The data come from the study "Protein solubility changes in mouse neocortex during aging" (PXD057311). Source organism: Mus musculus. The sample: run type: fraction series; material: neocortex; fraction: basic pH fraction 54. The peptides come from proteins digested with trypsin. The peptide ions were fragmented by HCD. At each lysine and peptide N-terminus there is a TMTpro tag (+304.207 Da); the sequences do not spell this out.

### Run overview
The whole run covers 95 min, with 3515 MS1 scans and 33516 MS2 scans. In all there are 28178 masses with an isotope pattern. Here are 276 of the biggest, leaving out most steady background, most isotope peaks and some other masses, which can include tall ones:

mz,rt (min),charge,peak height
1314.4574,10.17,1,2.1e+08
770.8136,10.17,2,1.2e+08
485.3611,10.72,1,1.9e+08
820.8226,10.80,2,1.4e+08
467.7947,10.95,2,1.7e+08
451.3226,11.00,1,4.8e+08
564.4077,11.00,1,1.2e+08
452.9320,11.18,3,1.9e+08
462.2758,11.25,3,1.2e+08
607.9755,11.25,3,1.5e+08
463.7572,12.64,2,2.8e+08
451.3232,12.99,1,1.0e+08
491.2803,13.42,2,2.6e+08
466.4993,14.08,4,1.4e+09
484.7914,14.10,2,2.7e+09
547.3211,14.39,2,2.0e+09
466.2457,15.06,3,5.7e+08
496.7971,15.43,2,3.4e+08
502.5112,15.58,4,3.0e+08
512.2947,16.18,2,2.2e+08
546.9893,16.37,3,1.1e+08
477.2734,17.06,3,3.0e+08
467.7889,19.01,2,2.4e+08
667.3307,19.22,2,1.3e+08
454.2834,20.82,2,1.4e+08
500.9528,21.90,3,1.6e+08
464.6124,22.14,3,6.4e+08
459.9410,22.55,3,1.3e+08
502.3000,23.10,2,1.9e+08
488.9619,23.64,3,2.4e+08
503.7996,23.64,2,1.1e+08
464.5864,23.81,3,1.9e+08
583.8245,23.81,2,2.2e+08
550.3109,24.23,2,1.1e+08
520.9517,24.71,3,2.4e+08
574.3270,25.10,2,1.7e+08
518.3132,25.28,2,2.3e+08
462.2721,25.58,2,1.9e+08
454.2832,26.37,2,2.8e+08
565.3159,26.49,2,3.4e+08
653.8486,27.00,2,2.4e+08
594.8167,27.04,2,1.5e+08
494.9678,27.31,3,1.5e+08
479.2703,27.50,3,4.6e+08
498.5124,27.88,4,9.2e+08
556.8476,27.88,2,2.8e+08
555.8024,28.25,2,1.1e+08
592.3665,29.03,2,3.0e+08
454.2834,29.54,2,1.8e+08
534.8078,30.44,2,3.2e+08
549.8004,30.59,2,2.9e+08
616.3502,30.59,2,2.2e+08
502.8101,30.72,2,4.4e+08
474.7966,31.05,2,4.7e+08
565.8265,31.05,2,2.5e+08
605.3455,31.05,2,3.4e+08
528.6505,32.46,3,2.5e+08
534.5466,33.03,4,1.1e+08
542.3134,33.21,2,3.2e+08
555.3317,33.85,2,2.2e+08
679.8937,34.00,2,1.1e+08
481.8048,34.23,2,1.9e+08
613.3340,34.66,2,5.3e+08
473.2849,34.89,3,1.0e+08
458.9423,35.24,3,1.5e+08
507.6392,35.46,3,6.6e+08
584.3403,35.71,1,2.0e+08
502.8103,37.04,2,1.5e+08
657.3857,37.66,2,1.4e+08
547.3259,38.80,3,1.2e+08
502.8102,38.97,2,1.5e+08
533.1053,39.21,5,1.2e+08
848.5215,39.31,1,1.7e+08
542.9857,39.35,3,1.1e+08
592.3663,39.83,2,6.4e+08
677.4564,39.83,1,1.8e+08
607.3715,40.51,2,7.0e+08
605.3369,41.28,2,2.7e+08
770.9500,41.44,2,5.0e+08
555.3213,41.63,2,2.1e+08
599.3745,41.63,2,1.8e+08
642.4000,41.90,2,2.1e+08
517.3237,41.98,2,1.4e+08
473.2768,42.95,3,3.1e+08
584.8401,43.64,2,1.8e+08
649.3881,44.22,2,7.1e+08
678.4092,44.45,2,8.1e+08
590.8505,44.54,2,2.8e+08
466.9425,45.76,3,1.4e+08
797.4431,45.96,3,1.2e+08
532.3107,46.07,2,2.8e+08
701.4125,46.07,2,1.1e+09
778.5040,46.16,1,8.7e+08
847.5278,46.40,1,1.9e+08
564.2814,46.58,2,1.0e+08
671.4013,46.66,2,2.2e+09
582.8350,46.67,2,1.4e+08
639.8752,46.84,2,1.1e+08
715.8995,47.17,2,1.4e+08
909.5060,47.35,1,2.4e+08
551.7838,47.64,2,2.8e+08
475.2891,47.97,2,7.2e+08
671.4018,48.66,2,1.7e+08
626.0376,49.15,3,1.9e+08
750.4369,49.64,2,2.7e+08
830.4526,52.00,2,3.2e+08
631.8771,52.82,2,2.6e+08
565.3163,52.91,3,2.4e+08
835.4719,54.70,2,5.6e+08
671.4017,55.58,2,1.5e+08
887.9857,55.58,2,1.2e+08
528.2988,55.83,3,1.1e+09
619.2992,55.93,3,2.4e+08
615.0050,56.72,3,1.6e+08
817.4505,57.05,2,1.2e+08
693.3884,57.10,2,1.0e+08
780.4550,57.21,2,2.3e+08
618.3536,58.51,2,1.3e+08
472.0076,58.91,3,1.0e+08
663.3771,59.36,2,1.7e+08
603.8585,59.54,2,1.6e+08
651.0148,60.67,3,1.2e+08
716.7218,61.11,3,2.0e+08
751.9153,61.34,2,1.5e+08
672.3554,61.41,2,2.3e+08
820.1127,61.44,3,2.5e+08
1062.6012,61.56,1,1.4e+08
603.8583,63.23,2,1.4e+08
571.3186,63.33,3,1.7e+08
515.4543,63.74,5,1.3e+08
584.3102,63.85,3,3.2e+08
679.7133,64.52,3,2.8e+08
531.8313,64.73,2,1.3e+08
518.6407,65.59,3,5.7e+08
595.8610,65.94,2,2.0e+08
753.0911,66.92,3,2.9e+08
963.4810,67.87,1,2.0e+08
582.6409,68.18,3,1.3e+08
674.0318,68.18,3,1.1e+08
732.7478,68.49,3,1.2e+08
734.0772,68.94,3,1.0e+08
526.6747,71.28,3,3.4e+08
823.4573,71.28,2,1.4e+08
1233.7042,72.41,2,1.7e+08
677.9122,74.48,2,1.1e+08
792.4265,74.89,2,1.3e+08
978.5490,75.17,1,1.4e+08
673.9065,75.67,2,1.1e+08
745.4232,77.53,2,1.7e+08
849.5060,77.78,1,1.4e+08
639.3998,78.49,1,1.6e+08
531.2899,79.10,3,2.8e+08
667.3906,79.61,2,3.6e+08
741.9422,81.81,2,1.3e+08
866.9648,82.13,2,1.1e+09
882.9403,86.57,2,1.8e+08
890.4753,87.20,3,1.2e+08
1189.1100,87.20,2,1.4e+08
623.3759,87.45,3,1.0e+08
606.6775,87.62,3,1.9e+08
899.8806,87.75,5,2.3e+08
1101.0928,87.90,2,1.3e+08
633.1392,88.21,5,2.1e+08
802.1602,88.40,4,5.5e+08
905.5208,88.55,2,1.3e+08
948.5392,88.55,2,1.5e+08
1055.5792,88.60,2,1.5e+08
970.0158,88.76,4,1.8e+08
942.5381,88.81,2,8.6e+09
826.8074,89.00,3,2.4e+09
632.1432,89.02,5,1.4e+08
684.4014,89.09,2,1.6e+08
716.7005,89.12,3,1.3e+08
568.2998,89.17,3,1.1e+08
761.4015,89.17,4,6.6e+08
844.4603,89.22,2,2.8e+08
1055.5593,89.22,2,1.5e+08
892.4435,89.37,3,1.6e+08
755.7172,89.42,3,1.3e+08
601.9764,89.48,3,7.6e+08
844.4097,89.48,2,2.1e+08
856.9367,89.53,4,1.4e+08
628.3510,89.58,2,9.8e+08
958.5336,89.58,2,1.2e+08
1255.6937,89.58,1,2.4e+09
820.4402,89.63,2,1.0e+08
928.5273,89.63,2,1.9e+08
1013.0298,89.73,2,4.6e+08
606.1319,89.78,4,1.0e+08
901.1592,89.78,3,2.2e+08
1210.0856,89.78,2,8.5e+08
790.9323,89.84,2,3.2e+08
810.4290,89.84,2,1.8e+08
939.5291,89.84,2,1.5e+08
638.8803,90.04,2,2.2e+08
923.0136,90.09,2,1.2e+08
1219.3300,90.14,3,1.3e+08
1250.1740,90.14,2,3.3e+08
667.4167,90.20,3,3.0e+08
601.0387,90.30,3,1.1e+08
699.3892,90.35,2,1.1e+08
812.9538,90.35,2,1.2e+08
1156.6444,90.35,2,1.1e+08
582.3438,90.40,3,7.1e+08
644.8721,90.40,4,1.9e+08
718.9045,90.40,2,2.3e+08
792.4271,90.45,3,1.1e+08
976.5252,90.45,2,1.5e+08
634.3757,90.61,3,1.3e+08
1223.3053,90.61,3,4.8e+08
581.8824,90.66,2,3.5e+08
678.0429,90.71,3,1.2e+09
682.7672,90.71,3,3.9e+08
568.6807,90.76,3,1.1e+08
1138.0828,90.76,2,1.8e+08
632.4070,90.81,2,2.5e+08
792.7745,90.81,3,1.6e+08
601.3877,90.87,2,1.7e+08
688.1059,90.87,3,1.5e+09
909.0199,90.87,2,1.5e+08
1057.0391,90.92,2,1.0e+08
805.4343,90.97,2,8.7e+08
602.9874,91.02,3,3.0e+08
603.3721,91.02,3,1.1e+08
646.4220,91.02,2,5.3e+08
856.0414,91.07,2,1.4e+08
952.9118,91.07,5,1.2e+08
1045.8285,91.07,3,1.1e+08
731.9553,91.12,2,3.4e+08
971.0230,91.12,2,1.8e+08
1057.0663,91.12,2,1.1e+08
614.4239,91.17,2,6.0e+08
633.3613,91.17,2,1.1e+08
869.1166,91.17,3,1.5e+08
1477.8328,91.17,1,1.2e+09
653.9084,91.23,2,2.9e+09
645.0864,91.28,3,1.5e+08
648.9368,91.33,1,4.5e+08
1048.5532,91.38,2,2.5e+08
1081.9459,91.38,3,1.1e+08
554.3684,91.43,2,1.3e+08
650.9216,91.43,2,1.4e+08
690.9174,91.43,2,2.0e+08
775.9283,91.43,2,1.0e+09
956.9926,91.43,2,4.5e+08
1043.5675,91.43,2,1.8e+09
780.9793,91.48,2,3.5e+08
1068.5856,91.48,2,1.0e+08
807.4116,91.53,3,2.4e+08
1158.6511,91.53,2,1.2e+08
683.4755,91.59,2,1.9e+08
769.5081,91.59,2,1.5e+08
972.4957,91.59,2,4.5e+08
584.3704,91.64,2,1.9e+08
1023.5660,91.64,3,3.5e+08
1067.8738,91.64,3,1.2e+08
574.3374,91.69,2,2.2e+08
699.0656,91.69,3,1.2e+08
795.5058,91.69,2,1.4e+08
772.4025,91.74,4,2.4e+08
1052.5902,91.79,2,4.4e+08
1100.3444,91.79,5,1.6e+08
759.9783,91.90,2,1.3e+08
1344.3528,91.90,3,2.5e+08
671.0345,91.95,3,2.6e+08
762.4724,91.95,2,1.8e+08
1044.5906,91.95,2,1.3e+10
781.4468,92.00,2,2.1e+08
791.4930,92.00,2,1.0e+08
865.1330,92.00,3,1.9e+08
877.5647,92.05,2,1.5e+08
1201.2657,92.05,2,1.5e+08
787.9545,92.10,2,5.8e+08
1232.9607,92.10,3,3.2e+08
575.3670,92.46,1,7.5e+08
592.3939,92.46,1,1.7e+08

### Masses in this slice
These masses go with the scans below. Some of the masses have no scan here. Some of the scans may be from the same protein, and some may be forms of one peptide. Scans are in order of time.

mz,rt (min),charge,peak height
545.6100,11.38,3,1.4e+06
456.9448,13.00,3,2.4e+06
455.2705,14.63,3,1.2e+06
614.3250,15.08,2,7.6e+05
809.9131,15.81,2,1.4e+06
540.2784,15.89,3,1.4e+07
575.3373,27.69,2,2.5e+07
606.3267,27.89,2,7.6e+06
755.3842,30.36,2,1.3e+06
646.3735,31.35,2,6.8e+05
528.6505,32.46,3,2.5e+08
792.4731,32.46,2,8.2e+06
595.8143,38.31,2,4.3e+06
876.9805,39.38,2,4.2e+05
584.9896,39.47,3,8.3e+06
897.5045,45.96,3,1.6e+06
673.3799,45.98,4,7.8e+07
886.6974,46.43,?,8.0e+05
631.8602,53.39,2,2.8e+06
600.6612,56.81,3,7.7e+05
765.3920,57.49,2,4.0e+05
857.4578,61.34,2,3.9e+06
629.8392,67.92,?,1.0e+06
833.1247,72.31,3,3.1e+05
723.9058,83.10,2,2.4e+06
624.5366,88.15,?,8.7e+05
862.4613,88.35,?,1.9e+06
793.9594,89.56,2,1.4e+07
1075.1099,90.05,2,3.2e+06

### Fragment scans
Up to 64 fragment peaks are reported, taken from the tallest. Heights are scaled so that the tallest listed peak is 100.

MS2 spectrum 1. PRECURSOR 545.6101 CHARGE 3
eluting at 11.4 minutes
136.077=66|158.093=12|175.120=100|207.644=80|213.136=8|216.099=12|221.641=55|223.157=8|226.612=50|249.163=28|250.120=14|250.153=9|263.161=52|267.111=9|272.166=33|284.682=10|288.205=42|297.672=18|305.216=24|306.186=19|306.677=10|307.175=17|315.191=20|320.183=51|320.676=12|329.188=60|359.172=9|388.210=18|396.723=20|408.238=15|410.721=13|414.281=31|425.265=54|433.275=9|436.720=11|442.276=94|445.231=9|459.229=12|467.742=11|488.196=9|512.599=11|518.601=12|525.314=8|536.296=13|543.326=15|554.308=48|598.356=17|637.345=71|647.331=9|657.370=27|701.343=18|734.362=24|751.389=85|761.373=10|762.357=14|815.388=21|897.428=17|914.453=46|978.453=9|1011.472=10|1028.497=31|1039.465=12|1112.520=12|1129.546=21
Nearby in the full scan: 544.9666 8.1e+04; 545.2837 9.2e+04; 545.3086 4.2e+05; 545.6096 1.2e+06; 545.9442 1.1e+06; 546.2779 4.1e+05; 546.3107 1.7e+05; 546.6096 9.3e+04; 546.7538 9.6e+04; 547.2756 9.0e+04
Annotation:
y1: 175.120
b1: 442.276
y6-CH4SO: 751.389
y5-CH4SO: 637.345
Imm-Y: 136.077
b3++: 329.188
b1++: 221.641
y3: 425.265
b2-H2O++: 263.161
b3-H2O++: 320.183
y4: 554.308
y7-CH4SO: 914.453
y2: 288.205
b2++: 272.166
y8-CH4SO: 1028.497
a1: 414.281
b3: 657.370
cleaved tag: 305.216
y6: 815.388
y9-CH4SO: 1129.546
y5: 701.343
b2: 543.326
y3-NH3: 408.238
b4++: 410.721
y4-H2O: 536.296
y1-NH3: 158.093
b5-NH3++: 459.229
b3-NH3++: 320.676
int. TN: 216.099
b5++: 467.742
int. EH: 267.111
y7: 978.453
y3++: 213.136
b2-H2O: 525.314
Possible peptides: {"HTNYNM[Oxidation]EHIR": 0.99}

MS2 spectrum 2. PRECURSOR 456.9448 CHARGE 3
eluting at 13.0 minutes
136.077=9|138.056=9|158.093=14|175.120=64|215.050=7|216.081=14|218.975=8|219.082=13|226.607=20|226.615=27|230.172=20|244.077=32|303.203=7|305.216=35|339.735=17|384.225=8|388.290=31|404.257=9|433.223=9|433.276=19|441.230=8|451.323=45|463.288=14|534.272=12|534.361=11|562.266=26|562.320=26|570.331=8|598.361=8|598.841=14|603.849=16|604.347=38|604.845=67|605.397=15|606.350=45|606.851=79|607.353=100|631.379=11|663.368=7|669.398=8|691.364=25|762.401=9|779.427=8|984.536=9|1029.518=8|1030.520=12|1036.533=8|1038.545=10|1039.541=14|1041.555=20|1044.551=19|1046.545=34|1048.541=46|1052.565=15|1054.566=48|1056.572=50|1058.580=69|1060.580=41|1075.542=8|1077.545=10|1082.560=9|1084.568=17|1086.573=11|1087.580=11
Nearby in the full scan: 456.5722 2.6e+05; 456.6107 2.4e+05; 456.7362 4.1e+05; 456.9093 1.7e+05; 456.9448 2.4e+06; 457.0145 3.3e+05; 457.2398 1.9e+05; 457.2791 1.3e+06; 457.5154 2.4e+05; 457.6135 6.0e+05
Annotation:
y1: 175.120
cleaved tag: 305.216
b3: 562.320
b4: 691.364
b2: 433.276
y3++: 339.735
y1-NH3: 158.093
b5: 762.401
y4++: 404.257
a4: 663.368
Possible peptides: {"GAEEAKR": 0.90}

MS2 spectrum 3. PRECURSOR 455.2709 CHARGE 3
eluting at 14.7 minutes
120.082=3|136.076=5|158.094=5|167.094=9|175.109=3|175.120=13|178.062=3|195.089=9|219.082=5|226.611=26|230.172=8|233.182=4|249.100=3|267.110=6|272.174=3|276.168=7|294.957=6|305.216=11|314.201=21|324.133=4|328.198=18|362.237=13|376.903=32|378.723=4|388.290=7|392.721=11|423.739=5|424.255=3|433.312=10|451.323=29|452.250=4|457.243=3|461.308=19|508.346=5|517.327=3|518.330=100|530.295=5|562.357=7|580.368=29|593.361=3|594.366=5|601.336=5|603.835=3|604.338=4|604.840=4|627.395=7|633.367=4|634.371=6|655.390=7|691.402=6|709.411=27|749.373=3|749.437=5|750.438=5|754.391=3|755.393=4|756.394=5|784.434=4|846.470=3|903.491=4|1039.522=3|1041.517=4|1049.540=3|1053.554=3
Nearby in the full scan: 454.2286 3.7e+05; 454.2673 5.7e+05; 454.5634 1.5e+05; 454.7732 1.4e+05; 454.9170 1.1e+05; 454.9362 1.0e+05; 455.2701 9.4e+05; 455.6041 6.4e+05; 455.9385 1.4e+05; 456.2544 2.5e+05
Annotation:
b3: 518.330
y1: 451.323
y2: 580.368
y3: 709.411
b2: 461.308
b4++: 328.198
b1: 362.237
b5++: 392.721
cleaved tag: 305.216
a2: 433.312
int. GH: 195.089
int. GH-CO: 167.094
b4: 655.390
a4: 627.395
y2-H2O: 562.357
y3-H2O: 691.402
int. HE: 267.110
y4++: 423.739
y5++: 452.250
y5: 903.491
int. GHE: 324.133
b5: 784.434
b6++: 457.243
int. HE-H2O: 249.100
y4: 846.470
Possible peptides: {"GVGHEEK": 0.99}

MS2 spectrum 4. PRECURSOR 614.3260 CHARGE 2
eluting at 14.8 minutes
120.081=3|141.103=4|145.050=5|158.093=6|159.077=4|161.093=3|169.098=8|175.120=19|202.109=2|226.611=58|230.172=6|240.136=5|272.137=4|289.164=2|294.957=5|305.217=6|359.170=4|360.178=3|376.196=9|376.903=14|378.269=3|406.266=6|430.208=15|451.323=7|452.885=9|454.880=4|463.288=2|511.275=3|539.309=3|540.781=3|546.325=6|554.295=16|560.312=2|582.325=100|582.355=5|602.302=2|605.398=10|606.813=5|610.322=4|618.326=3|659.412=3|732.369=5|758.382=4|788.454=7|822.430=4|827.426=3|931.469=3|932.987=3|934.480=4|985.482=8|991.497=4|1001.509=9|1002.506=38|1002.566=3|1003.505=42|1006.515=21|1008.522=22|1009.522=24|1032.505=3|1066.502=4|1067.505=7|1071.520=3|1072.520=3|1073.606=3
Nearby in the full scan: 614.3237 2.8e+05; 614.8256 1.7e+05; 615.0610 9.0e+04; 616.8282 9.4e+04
Annotation:
a3: 582.325
y1: 175.120
y3: 376.196
b5-CH4SO: 788.454
b3-CH4SO: 546.325
cleaved tag: 305.217
y1-NH3: 158.093
b1: 406.266
y7-CH4SO: 758.382
b3: 610.322
y2-NH3: 272.137
y3-NH3: 359.170
b4-CH4SO: 659.412
y5: 618.326
a1: 378.269
y2: 289.164
b2: 463.288
Possible peptides: {"TGM[Oxidation]IESNR": 0.99}

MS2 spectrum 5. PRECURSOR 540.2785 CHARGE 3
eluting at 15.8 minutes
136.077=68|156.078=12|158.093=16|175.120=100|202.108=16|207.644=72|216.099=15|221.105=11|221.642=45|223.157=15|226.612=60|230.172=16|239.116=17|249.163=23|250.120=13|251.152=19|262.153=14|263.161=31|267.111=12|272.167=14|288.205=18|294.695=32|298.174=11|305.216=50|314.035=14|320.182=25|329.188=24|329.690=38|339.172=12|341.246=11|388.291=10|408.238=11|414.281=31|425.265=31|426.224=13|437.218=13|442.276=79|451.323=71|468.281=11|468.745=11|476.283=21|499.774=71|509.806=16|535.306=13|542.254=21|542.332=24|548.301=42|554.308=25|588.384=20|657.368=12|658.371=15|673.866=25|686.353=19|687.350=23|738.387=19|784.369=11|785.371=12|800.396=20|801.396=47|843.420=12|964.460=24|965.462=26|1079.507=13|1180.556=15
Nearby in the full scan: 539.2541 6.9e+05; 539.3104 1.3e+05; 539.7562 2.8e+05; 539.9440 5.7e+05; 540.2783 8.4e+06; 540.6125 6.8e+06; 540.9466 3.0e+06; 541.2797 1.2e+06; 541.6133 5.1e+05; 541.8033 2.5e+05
Relative to scan 1, this peptide measures about 15.99 Da lighter. Recurring here: scan 1's b1++, b2++, b3, b3++, y1, y2, y3 and y4.
Annotation:
y1: 175.120
b1: 442.276
Imm-Y: 136.077
cleaved tag: 305.216
b1++: 221.642
a1: 414.281
y3: 425.265
b2-H2O++: 263.161
b3-H2O++: 320.182
y4: 554.308
b3++: 329.188
y2: 288.205
y1-NH3: 158.093
b2++: 272.167
b3: 657.368
y3-NH3: 408.238
Possible peptides: {"HTNYNMEHIR": 0.99}

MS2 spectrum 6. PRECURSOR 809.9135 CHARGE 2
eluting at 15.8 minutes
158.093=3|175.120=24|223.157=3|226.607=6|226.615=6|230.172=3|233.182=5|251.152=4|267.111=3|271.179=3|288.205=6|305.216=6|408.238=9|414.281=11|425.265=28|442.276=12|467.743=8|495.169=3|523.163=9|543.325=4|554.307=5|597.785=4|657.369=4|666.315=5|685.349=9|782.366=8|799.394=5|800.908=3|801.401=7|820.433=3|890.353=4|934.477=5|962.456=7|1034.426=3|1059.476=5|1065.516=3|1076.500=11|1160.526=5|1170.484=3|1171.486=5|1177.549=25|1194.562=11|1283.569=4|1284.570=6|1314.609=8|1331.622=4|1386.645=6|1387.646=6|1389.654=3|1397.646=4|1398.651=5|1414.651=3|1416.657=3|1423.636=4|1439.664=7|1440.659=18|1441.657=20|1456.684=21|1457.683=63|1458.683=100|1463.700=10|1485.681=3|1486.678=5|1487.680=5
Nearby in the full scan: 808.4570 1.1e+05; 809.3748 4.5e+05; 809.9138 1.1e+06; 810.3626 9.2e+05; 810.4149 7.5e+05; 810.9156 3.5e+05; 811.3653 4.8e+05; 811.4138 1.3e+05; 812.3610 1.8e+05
Same neutral mass as scan 5, at another charge and at about the same time. Shared peaks include scan 5's b1, b3, y1, y2, y3 and y4.
Annotation:
y3: 425.265
y9: 1177.549
y1: 175.120
b1: 442.276
a1: 414.281
y8: 1076.500
b7: 1194.562
y5: 685.349
y3-NH3: 408.238
b5++: 467.743
y6-NH3: 782.366
precursor-NH3++: 801.401
y7: 962.456
y2: 288.205
cleaved tag: 305.216
y8-NH3: 1059.476
b8++: 666.315
y9-NH3: 1160.526
y4: 554.307
y6: 799.394
b5: 934.477
b3: 657.369
int. HI: 251.152
b7++: 597.785
b8: 1331.622
b2: 543.325
precursor-H2O++: 800.908
int. HI-CO: 223.157
y1-NH3: 158.093
b6: 1065.516
y2-NH3: 271.179
b4: 820.433
int. EH: 267.111
Possible peptides: {"HTNYNMEHIR": 0.99}

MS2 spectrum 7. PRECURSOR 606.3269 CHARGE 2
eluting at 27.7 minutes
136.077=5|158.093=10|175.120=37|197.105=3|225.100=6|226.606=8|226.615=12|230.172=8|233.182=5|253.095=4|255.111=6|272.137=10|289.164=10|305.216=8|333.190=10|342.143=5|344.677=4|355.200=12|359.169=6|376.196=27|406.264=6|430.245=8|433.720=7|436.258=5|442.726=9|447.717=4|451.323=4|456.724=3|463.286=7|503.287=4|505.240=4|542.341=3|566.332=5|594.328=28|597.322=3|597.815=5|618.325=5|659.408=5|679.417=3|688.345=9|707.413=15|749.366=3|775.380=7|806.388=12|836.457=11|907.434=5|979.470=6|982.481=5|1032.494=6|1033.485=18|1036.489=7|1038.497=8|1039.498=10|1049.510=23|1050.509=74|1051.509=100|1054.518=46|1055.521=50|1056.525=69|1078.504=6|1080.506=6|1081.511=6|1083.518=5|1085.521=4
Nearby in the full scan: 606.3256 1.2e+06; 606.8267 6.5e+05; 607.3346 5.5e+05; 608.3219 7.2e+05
Relative to scan 4, this peptide measures about 16.00 Da lighter. The peaks in common include that scan's b1, b2, y1, y2, y3 and y5. Moved by the same mass: scan 4's b3 to 594.328.
Annotation:
y1: 175.120
b3: 594.328
y3: 376.196
b4: 707.413
y7: 806.388
b5: 836.457
y2: 289.164
y2-NH3: 272.137
y1-NH3: 158.093
cleaved tag: 305.216
b2: 463.286
y3-NH3: 359.169
b1: 406.264
a3: 566.332
y5: 618.325
precursor-NH3++: 597.815
y4: 505.240
precursor-H2O++: 597.322
a4: 679.417
y6: 749.366
Possible peptides: {"TGMIESNR": 0.99}

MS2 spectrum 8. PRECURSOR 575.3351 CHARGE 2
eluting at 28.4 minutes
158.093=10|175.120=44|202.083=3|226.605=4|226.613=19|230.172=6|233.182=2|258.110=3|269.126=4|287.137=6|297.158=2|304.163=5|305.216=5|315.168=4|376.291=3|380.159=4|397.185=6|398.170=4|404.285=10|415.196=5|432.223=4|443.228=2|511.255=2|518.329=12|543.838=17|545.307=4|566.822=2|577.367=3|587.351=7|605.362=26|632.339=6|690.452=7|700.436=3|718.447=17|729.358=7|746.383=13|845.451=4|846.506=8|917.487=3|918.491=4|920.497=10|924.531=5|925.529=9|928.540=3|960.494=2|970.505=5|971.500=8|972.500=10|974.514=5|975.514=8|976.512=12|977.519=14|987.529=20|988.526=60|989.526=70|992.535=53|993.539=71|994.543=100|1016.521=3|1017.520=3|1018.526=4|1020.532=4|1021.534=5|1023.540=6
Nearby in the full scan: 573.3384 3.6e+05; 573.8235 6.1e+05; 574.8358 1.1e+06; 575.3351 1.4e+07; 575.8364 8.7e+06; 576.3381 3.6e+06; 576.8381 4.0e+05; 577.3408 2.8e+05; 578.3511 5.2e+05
Annotation:
y1: 175.120
b3: 605.362
b4: 718.447
y6: 746.383
b2: 518.329
b1: 404.285
y1-NH3: 158.093
b5: 846.506
b3-H2O: 587.351
y6-NH3: 729.358
a4: 690.452
y2-NH3: 287.137
y5: 632.339
y2: 304.163
cleaved tag: 305.216
y3-NH3: 415.196
int. NSL: 315.168
y4: 545.307
y3: 432.223
a1: 376.291
a3: 577.367
b4-H2O: 700.436
precursor-NH3++: 566.822
int. NSLQ: 443.228
int. NSL-H2O: 297.158
Possible peptides: {"VNSLQER": 0.99}

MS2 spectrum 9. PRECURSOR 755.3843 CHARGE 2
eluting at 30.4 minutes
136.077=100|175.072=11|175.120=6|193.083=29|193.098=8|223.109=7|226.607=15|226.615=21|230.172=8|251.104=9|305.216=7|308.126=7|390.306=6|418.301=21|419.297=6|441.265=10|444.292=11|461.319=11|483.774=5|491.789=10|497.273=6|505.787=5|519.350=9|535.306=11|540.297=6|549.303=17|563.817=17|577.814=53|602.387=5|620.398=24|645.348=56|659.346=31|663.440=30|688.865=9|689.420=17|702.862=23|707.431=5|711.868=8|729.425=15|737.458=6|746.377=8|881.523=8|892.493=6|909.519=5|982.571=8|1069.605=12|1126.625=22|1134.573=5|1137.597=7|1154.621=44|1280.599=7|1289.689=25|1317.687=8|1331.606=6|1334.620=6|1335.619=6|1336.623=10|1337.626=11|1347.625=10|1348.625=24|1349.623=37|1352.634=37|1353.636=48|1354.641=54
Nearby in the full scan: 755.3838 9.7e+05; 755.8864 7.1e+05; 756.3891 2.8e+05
Annotation:
Imm-Y: 136.077
b8++: 577.814
b8: 1154.621
b9++: 659.346
y2: 193.083
a9: 1289.689
b10++: 702.862
a8: 1126.625
b7++: 549.303
b4-NH3: 729.425
y2-H2O: 175.072
b1: 461.319
precursor-H2O++: 746.377
b9: 1317.687
a5: 881.523
cleaved tag: 305.216
int. SGY: 308.126
b8-NH3: 1137.597
b5-NH3: 892.493
b7-H2O++: 540.297
b6-NH3++: 497.273
b6++: 505.787
b5: 909.519
Possible peptides: {"RPSTYTSGYSS": 0.99}

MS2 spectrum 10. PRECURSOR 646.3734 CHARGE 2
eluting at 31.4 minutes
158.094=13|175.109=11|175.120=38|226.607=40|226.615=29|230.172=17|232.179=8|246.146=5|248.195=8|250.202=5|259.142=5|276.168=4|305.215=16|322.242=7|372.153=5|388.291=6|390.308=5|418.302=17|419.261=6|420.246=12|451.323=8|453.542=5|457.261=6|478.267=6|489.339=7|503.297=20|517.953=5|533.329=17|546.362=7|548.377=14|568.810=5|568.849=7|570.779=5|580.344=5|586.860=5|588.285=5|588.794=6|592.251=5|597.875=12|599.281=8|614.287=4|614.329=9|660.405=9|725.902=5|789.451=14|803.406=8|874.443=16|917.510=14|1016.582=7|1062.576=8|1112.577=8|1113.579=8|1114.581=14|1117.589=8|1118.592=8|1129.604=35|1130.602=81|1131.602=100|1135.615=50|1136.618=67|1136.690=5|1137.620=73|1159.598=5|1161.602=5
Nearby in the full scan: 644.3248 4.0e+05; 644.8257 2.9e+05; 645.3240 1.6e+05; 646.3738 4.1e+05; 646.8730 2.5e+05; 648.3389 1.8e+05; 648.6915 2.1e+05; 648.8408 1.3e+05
Annotation:
y1: 175.120
y4: 503.297
b1: 418.302
cleaved tag: 305.215
y8: 874.443
b6: 917.510
b5: 789.451
y1-NH3: 158.094
b4: 660.405
y5-H2O: 614.329
y7: 803.406
b2: 489.339
b3: 546.362
b7: 1016.582
y2-NH3: 259.142
a1: 390.308
y2: 276.168
Possible peptides: {"LAGNEQVTR": 0.99}

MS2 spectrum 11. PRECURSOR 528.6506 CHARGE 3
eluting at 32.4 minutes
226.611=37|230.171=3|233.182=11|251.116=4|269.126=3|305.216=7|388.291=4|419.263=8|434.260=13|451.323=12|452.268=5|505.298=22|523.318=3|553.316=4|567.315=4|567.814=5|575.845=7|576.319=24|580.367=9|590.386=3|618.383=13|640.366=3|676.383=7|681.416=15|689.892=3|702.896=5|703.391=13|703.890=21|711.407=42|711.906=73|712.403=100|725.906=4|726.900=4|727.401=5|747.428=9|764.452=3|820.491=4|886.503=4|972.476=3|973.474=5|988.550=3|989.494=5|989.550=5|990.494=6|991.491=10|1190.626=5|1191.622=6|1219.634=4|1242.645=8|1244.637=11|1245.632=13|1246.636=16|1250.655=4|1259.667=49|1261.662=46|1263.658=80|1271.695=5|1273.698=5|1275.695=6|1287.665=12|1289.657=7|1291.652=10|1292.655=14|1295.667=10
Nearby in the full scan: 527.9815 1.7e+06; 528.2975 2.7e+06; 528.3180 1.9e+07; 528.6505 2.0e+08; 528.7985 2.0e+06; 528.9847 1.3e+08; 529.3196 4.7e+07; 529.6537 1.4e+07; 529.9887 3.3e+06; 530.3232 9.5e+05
Annotation:
b2: 505.298
y3: 681.416
b1: 434.260
b3: 618.383
y1: 451.323
b4: 747.428
y2: 580.367
y4++: 419.263
y7++: 575.845
cleaved tag: 305.216
b5++: 452.268
b7++ iso1: 567.814
y4-NH3: 820.491
b7++: 567.315
b5-NH3: 886.503
a3: 590.386
Possible peptides: {"EALERTEK": 0.90}

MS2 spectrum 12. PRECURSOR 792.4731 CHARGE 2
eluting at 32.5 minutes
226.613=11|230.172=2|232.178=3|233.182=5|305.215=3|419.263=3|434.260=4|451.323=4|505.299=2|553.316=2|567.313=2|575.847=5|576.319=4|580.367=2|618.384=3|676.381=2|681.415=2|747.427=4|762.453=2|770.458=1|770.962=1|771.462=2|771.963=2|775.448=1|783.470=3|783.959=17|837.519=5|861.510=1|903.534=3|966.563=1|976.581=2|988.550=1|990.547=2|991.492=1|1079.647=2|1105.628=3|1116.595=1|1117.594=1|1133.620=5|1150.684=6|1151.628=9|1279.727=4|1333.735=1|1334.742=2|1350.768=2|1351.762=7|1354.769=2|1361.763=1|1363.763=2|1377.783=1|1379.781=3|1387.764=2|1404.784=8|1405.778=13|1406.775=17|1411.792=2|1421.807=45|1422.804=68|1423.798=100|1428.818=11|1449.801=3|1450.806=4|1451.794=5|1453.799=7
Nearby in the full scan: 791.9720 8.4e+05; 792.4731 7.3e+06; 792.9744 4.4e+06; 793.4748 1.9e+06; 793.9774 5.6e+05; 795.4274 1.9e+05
The same neutral mass as scan 11, at another charge and at about the same time. Shared peaks include scan 11's b3, b4, b7++, y1, y2, y3, y4++ and y7++.
Annotation:
precursor-NH3++: 783.959
y7: 1150.684
b7: 1133.620
y7++: 575.847
y4: 837.519
b1: 434.260
b4: 747.427
y1: 451.323
a7: 1105.628
b3: 618.384
precursor-H2O++: 783.470
y4++: 419.263
cleaved tag: 305.215
b5: 903.534
y3: 681.415
b2: 505.299
b7++: 567.313
y2: 580.367
y6: 1079.647
y5: 966.563
b7-NH3 iso1: 1117.594
b7-NH3: 1116.595
Possible peptides: {"EALERTEK": 0.99}

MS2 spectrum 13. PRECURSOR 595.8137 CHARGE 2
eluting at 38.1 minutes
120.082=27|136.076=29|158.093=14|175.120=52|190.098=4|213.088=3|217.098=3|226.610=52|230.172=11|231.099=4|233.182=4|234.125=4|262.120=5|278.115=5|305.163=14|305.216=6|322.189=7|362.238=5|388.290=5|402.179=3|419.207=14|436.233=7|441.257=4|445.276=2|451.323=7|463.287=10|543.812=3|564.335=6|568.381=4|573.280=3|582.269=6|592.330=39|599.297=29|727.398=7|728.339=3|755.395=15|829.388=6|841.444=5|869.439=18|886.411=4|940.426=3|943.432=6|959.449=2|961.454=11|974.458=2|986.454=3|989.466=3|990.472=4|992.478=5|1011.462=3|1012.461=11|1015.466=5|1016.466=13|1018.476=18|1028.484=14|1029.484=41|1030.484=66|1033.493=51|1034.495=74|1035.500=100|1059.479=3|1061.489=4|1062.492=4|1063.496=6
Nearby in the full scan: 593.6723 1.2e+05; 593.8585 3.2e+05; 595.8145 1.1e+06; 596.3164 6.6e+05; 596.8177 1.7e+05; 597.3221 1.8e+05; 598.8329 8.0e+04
Annotation:
y1: 175.120
b3: 592.330
Imm-Y: 136.076
y4: 599.297
Imm-F: 120.082
b5: 869.439
b4: 755.395
y2-NH3: 305.163
y1-NH3: 158.093
y3-NH3: 419.207
b2: 463.287
y2: 322.189
y3: 436.233
a4: 727.398
cleaved tag: 305.216
y4-NH3: 582.269
a3: 564.335
y6: 829.388
b1: 362.238
a5: 841.444
y5: 728.339
b2-H2O: 445.276
Possible peptides: {"GTEYNFR": 0.99}

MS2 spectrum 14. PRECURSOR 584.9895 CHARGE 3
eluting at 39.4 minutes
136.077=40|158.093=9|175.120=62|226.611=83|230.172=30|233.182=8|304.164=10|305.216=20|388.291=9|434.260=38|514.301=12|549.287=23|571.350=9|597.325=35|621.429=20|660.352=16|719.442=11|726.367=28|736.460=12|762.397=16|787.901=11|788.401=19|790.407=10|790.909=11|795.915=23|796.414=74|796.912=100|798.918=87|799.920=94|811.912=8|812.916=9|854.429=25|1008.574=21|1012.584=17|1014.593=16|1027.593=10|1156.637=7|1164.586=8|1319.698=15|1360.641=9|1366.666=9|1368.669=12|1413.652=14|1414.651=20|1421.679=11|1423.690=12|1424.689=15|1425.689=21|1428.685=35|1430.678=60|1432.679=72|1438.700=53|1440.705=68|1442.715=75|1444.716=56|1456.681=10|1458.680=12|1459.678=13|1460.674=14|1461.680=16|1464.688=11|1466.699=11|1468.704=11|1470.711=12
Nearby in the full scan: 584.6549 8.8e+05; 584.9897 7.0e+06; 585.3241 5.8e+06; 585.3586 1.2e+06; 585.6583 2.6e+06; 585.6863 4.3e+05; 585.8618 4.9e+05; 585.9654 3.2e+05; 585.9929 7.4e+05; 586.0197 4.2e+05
Annotation:
y1: 175.120
Imm-Y: 136.077
b1: 434.260
b2: 597.325
b3: 726.367
b4: 854.429
cleaved tag: 305.216
y7++: 660.352
y7: 1319.698
y5++: 514.301
y3-NH3: 719.442
y2: 304.164
y5: 1027.593
y1-NH3: 158.093
y6: 1156.637
Possible peptides: {"EYEQYKER": 0.99}

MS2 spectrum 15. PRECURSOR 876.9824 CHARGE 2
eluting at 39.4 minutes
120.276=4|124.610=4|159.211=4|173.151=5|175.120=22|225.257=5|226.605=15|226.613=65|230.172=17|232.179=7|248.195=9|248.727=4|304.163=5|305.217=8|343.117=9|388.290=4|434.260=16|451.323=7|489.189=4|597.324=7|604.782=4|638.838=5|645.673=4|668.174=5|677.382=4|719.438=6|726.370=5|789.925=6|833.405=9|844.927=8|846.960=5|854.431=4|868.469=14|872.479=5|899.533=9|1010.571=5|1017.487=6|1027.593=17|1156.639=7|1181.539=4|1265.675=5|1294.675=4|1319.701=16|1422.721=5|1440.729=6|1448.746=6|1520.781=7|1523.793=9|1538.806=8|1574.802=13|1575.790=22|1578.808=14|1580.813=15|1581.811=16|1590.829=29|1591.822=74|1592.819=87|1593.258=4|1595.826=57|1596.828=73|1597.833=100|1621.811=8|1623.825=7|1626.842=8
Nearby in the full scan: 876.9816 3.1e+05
The same neutral mass as scan 14, at another charge and at about the same time. The peaks in common include scan 14's b2, b3, b4, y1, y2, y5, y6 and y7.
Annotation:
y1: 175.120
y5: 1027.593
y7: 1319.701
b1: 434.260
precursor-NH3++: 868.469
y4: 899.533
cleaved tag: 305.217
b2: 597.324
y6: 1156.639
b5: 1017.487
b7++: 789.925
y3-NH3: 719.438
b3: 726.370
y2: 304.163
y5-NH3: 1010.571
b4: 854.431
Possible peptides: {"EYEQYKER": 0.99}

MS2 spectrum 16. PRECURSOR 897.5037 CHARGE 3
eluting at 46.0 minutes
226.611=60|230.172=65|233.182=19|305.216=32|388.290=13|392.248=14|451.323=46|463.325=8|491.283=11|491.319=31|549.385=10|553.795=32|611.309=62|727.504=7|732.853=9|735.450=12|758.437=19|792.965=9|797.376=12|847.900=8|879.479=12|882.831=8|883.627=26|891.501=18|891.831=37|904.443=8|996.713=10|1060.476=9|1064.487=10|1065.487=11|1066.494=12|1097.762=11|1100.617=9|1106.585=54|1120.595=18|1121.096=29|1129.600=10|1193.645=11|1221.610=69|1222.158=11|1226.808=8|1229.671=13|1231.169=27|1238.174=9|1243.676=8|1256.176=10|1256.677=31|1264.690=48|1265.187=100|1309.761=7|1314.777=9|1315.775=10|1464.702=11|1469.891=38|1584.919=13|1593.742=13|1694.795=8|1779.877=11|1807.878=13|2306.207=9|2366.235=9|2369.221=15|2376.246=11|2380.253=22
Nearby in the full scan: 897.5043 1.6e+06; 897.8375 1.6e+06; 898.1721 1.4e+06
Annotation:
b9: 1221.610
b9++: 611.309
b8: 1106.585
y1: 451.323
y7: 1469.891
precursor-NH3+++: 891.831
b8++: 553.795
cleaved tag: 305.216
b15++ iso1: 1121.096
y2: 883.627
precursor-H2O+++: 891.501
b15++: 1120.595
y8: 1584.919
b12: 1593.742
b14: 1807.878
b12++: 797.376
y7++: 735.450
b11: 1464.702
a14: 1779.877
y4: 1097.762
b2: 491.283
y4++: 549.385
y3: 996.713
y14++: 1100.617
y8++: 792.965
b11++: 732.853
b13: 1694.795
y5: 1226.808
b14++: 904.443
b13++: 847.900
Possible peptides: {"GETSGRVDDNEETIKK": 0.99}

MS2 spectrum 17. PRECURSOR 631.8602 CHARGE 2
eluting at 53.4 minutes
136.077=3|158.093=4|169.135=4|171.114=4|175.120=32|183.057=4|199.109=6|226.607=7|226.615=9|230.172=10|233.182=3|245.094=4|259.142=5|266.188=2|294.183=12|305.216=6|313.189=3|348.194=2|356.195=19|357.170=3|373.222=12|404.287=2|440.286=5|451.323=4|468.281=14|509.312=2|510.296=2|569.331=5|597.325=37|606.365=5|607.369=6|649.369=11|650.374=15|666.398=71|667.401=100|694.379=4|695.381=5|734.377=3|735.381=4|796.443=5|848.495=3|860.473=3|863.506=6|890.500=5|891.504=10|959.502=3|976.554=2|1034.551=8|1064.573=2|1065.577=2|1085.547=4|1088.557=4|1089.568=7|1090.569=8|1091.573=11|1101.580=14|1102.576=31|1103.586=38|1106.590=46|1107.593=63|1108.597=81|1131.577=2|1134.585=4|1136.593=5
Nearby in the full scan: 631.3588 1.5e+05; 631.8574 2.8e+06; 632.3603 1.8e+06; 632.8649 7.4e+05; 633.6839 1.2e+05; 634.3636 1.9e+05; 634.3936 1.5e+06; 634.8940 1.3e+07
Annotation:
y6: 666.398
b2: 597.325
y1: 175.120
y3-NH3: 356.195
b1: 468.281
int. PPV: 294.183
y3: 373.222
y6-NH3: 649.369
cleaved tag: 305.216
a1: 440.286
y2-NH3: 259.142
a2: 569.331
b5: 890.500
y1-NH3: 158.093
b3: 694.379
Imm-Y: 136.077
Possible peptides: {"YEPPVPTR": 0.99}

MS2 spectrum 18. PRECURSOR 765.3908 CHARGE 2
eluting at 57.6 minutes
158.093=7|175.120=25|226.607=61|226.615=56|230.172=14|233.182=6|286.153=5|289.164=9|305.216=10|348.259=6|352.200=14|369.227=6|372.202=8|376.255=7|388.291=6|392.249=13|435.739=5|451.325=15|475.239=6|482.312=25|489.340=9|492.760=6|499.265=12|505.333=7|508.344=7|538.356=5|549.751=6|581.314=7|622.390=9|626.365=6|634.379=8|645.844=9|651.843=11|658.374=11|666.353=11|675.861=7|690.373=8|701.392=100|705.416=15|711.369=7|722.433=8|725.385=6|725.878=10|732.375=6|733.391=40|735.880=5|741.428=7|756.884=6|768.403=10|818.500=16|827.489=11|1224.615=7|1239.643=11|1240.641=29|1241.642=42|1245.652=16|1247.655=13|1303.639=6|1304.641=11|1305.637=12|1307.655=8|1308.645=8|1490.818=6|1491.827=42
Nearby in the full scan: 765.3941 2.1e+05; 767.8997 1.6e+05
Annotation:
precursor-CH4SO++: 733.391
y1: 175.120
b5: 818.500
b4: 705.416
b1: 392.249
cleaved tag: 305.216
y2: 289.164
y3-CH4SO: 372.202
b3: 634.379
b2: 505.333
y1-NH3: 158.093
precursor-NH3++: 756.884
Possible peptides: {"SIEALM[Oxidation]EM[Oxidation]NR": 0.90}

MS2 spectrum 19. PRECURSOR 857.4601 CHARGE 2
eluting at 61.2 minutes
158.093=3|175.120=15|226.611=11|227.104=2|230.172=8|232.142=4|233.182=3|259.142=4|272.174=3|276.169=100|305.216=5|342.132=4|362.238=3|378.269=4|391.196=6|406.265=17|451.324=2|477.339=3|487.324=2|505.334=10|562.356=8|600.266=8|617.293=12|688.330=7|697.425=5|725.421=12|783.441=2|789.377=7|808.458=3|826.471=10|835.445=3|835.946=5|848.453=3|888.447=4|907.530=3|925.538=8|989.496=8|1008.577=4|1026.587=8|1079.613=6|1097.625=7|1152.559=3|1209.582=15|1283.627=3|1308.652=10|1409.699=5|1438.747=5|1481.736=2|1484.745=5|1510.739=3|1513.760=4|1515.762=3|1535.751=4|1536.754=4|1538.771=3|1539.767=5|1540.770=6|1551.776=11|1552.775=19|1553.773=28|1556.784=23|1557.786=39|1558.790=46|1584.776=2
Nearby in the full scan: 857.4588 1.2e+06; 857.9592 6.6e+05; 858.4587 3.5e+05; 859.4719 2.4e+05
Annotation:
y2: 276.169
b1: 406.265
y1: 175.120
y11: 1209.582
y5: 617.293
b4: 725.421
b5: 826.471
b2: 505.334
y12: 1308.652
y5-NH3: 600.266
b6: 925.538
b7: 1026.587
y9: 989.496
b3: 562.356
y7: 789.377
b8: 1097.625
y6: 688.330
b8-H2O: 1079.613
y3: 391.196
b11: 1438.747
cleaved tag: 305.216
a4: 697.425
int. PED: 342.132
y8: 888.447
y2-NH3: 259.142
b7-H2O: 1008.577
a1: 378.269
b5-H2O: 808.458
b6-H2O: 907.530
y10: 1152.559
precursor-H2O++: 848.453
a2: 477.339
y1-NH3: 158.093
int. PE: 227.104
b2-H2O: 487.324
Possible peptides: {"TVGYTVTAPEDTR": 0.99}

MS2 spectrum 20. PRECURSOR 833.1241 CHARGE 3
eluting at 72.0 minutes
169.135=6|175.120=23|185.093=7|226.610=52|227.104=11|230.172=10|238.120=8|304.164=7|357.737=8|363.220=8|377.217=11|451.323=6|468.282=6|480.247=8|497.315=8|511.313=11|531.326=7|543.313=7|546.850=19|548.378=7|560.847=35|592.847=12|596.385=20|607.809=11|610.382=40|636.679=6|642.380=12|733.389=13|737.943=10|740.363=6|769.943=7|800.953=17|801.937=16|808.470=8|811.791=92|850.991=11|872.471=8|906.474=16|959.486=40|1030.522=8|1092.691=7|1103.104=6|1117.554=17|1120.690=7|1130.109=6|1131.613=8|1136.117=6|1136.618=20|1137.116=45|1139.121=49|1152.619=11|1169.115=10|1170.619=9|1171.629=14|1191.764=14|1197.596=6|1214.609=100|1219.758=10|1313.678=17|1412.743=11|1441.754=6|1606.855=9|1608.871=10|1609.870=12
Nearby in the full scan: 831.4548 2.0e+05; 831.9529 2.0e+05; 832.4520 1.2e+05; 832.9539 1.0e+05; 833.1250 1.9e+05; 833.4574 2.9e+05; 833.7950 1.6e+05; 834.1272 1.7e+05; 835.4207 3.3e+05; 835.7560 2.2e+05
Annotation:
y11: 1214.609
precursor-CH4SO+++: 811.791
y8: 959.486
y1: 175.120
y12: 1313.678
y10: 1117.554
y6: 733.389
y15 iso1: 1609.870
b9++: 642.380
b8++: 592.847
y11++: 607.809
y3: 377.217
y13: 1412.743
y15: 1608.871
b9-CH4SO: 1219.758
y9: 1030.522
y8++: 480.247
b5-NH3: 872.471
b4-NH3++: 363.220
b12++: 769.943
b2-NH3: 531.326
b7++: 543.313
b8-CH4SO: 1120.690
Possible peptides: {"SRPPM[Oxidation]PVVVPSAPEVQETTR": 0.99}

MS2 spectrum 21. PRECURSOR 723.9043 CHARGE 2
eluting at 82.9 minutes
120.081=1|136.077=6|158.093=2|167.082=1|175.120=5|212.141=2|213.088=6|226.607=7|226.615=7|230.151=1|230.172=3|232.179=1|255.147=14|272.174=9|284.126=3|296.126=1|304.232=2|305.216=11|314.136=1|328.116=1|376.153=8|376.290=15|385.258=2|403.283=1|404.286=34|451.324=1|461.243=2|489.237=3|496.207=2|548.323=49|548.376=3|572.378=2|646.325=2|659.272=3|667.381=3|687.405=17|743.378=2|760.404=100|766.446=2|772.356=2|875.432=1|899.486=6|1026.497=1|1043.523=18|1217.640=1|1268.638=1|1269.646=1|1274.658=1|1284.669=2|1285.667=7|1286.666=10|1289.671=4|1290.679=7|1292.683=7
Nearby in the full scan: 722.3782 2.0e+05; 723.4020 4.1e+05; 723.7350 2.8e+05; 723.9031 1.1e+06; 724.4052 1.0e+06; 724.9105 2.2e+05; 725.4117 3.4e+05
Annotation:
y6: 760.404
y4: 548.323
b1: 404.286
y9: 1043.523
b4: 687.405
a1: 376.290
y2-NH3: 255.147
cleaved tag: 305.216
y2: 272.174
int. PDY: 376.153
Imm-Y: 136.077
b6: 899.486
int. DP: 213.088
y1: 175.120
int. PAD: 284.126
int. PDYL: 489.237
int. PADPDY: 659.272
b5-H2O: 766.446
y3: 385.258
int. PADPD: 496.207
y6-NH3: 743.378
b3: 572.378
y1-NH3: 158.093
y5-NH3: 646.325
y9-NH3: 1026.497
int. DPD: 328.116
y7: 875.432
Possible peptides: {"VPADPDYLPR": 0.99}

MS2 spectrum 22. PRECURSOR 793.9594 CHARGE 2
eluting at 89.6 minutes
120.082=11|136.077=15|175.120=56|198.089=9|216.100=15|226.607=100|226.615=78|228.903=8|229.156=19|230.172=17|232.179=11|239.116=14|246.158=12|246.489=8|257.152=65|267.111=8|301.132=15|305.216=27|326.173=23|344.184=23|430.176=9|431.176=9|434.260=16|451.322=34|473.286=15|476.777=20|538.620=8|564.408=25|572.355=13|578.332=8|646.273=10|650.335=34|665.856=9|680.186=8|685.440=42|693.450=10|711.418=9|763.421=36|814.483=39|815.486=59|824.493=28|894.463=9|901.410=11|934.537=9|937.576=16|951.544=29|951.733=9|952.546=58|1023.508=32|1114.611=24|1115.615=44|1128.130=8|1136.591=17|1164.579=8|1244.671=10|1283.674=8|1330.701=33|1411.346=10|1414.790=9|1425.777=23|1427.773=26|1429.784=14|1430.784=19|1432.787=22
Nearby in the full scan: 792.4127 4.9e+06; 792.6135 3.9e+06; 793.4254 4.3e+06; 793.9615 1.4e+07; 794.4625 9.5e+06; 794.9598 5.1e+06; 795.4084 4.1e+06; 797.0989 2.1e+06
Annotation:
b4: 763.421
b3: 650.335
y1: 451.322
b6: 1023.508
y4: 824.493
cleaved tag: 305.216
y2: 564.408
b7: 1136.591
y5: 937.576
b1: 434.260
y3: 693.450
b5: 894.463
Possible peptides: {"ESEIMELK": 0.99}

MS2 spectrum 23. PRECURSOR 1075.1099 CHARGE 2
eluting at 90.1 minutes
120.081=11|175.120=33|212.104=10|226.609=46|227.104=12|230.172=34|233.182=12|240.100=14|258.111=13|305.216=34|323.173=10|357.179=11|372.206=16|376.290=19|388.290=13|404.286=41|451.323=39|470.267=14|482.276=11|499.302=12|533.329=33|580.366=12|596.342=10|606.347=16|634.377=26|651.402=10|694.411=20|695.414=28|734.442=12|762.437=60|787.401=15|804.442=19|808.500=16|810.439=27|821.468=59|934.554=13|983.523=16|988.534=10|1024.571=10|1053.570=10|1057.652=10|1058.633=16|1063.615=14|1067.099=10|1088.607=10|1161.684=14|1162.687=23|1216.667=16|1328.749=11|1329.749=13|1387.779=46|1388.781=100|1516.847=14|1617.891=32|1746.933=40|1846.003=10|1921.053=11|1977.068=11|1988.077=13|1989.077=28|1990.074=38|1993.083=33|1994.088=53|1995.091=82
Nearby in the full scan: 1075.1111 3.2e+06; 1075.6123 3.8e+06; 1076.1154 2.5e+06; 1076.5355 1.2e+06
Annotation:
b4: 762.437
y8: 821.468
y13: 1387.779
b1: 404.286
cleaved tag: 305.216
b2: 533.329
y1: 175.120
b3: 634.377
y8-NH3: 804.442
a1: 376.290
int. EVQL: 470.267
y11: 1161.684
y9: 934.554
b9 iso1: 1329.749
y4: 499.302
a4: 734.442
y4-NH3: 482.276
int. EVQ: 357.179
b9: 1328.749
b6: 988.534
int. PGPA: 323.173
Possible peptides: {"VETQPEVQLPGPAPNIR": 0.99}

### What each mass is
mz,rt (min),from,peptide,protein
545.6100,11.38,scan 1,HTNYNM[Oxidation]EHIR,Actn1
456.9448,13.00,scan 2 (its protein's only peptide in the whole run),GAEEAKR,Pgam2 (rests on one peptide)
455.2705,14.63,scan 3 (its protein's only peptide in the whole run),GVGHEEK,Tgtp1 (rests on one peptide)
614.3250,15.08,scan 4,TGM[Oxidation]IESNR,Dlg3
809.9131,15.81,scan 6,HTNYNMEHIR,Actn1
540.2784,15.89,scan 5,HTNYNMEHIR,Actn1
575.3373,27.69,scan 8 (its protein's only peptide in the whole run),VNSLQER,Wasf1 (rests on one peptide)
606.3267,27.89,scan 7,TGMIESNR,Dlg3
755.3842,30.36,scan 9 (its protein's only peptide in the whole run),RPSTYTSGYSS,Disp2 (rests on one peptide)
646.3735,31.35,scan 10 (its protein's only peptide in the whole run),LAGNEQVTR,Rrp1 (rests on one peptide)
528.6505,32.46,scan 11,EALERTEK,Actn1 (or a close relative)
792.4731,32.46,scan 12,EALERTEK,Actn1 (or a close relative)
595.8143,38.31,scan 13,GTEYNFR,Neo1
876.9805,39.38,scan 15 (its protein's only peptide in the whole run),EYEQYKER,Stambp (rests on one peptide)
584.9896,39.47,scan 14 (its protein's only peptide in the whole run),EYEQYKER,Stambp (rests on one peptide)
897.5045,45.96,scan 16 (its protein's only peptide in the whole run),GETSGRVDDNEETIKK,Ak1 (rests on one peptide)
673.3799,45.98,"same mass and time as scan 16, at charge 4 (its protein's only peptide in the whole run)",GETSGRVDDNEETIKK,Ak1 (rests on one peptide)
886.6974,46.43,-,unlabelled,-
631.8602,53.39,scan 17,YEPPVPTR,Psmc1
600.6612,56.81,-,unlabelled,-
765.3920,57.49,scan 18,SIEALM[Oxidation]EM[Oxidation]NR,Dlg3
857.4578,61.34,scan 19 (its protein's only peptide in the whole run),TVGYTVTAPEDTR,Pmm2 (rests on one peptide)
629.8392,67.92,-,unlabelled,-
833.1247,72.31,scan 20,SRPPM[Oxidation]PVVVPSAPEVQETTR,Neo1
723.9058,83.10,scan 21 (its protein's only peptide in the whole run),VPADPDYLPR,Tesk1 (rests on one peptide)
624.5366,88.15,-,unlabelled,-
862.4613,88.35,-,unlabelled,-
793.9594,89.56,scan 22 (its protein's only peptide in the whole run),ESEIMELK,Sybu (rests on one peptide)
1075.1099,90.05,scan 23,VETQPEVQLPGPAPNIR,Neo1

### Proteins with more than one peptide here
- Scans 1, 5, 6, 11 and 12: 2 peptides of Alpha-actinin-1 (Actn1, Q7TPR4). These scans cover residues 495-502 and 705-714 of its 892 residues. 1 of the peptides could also come from a close relative.
- Scans 4, 7 and 18: 2 peptides of MKIAA1232 protein (Dlg3, Q80TH1). These scans cover residues 717-724 and 880-889 of its 950 residues.
- Scans 13, 20 and 23: 3 peptides of Neogenin (Neo1, P97798). These scans cover residues 561-577, 733-739 and 1439-1458 of its 1492 residues.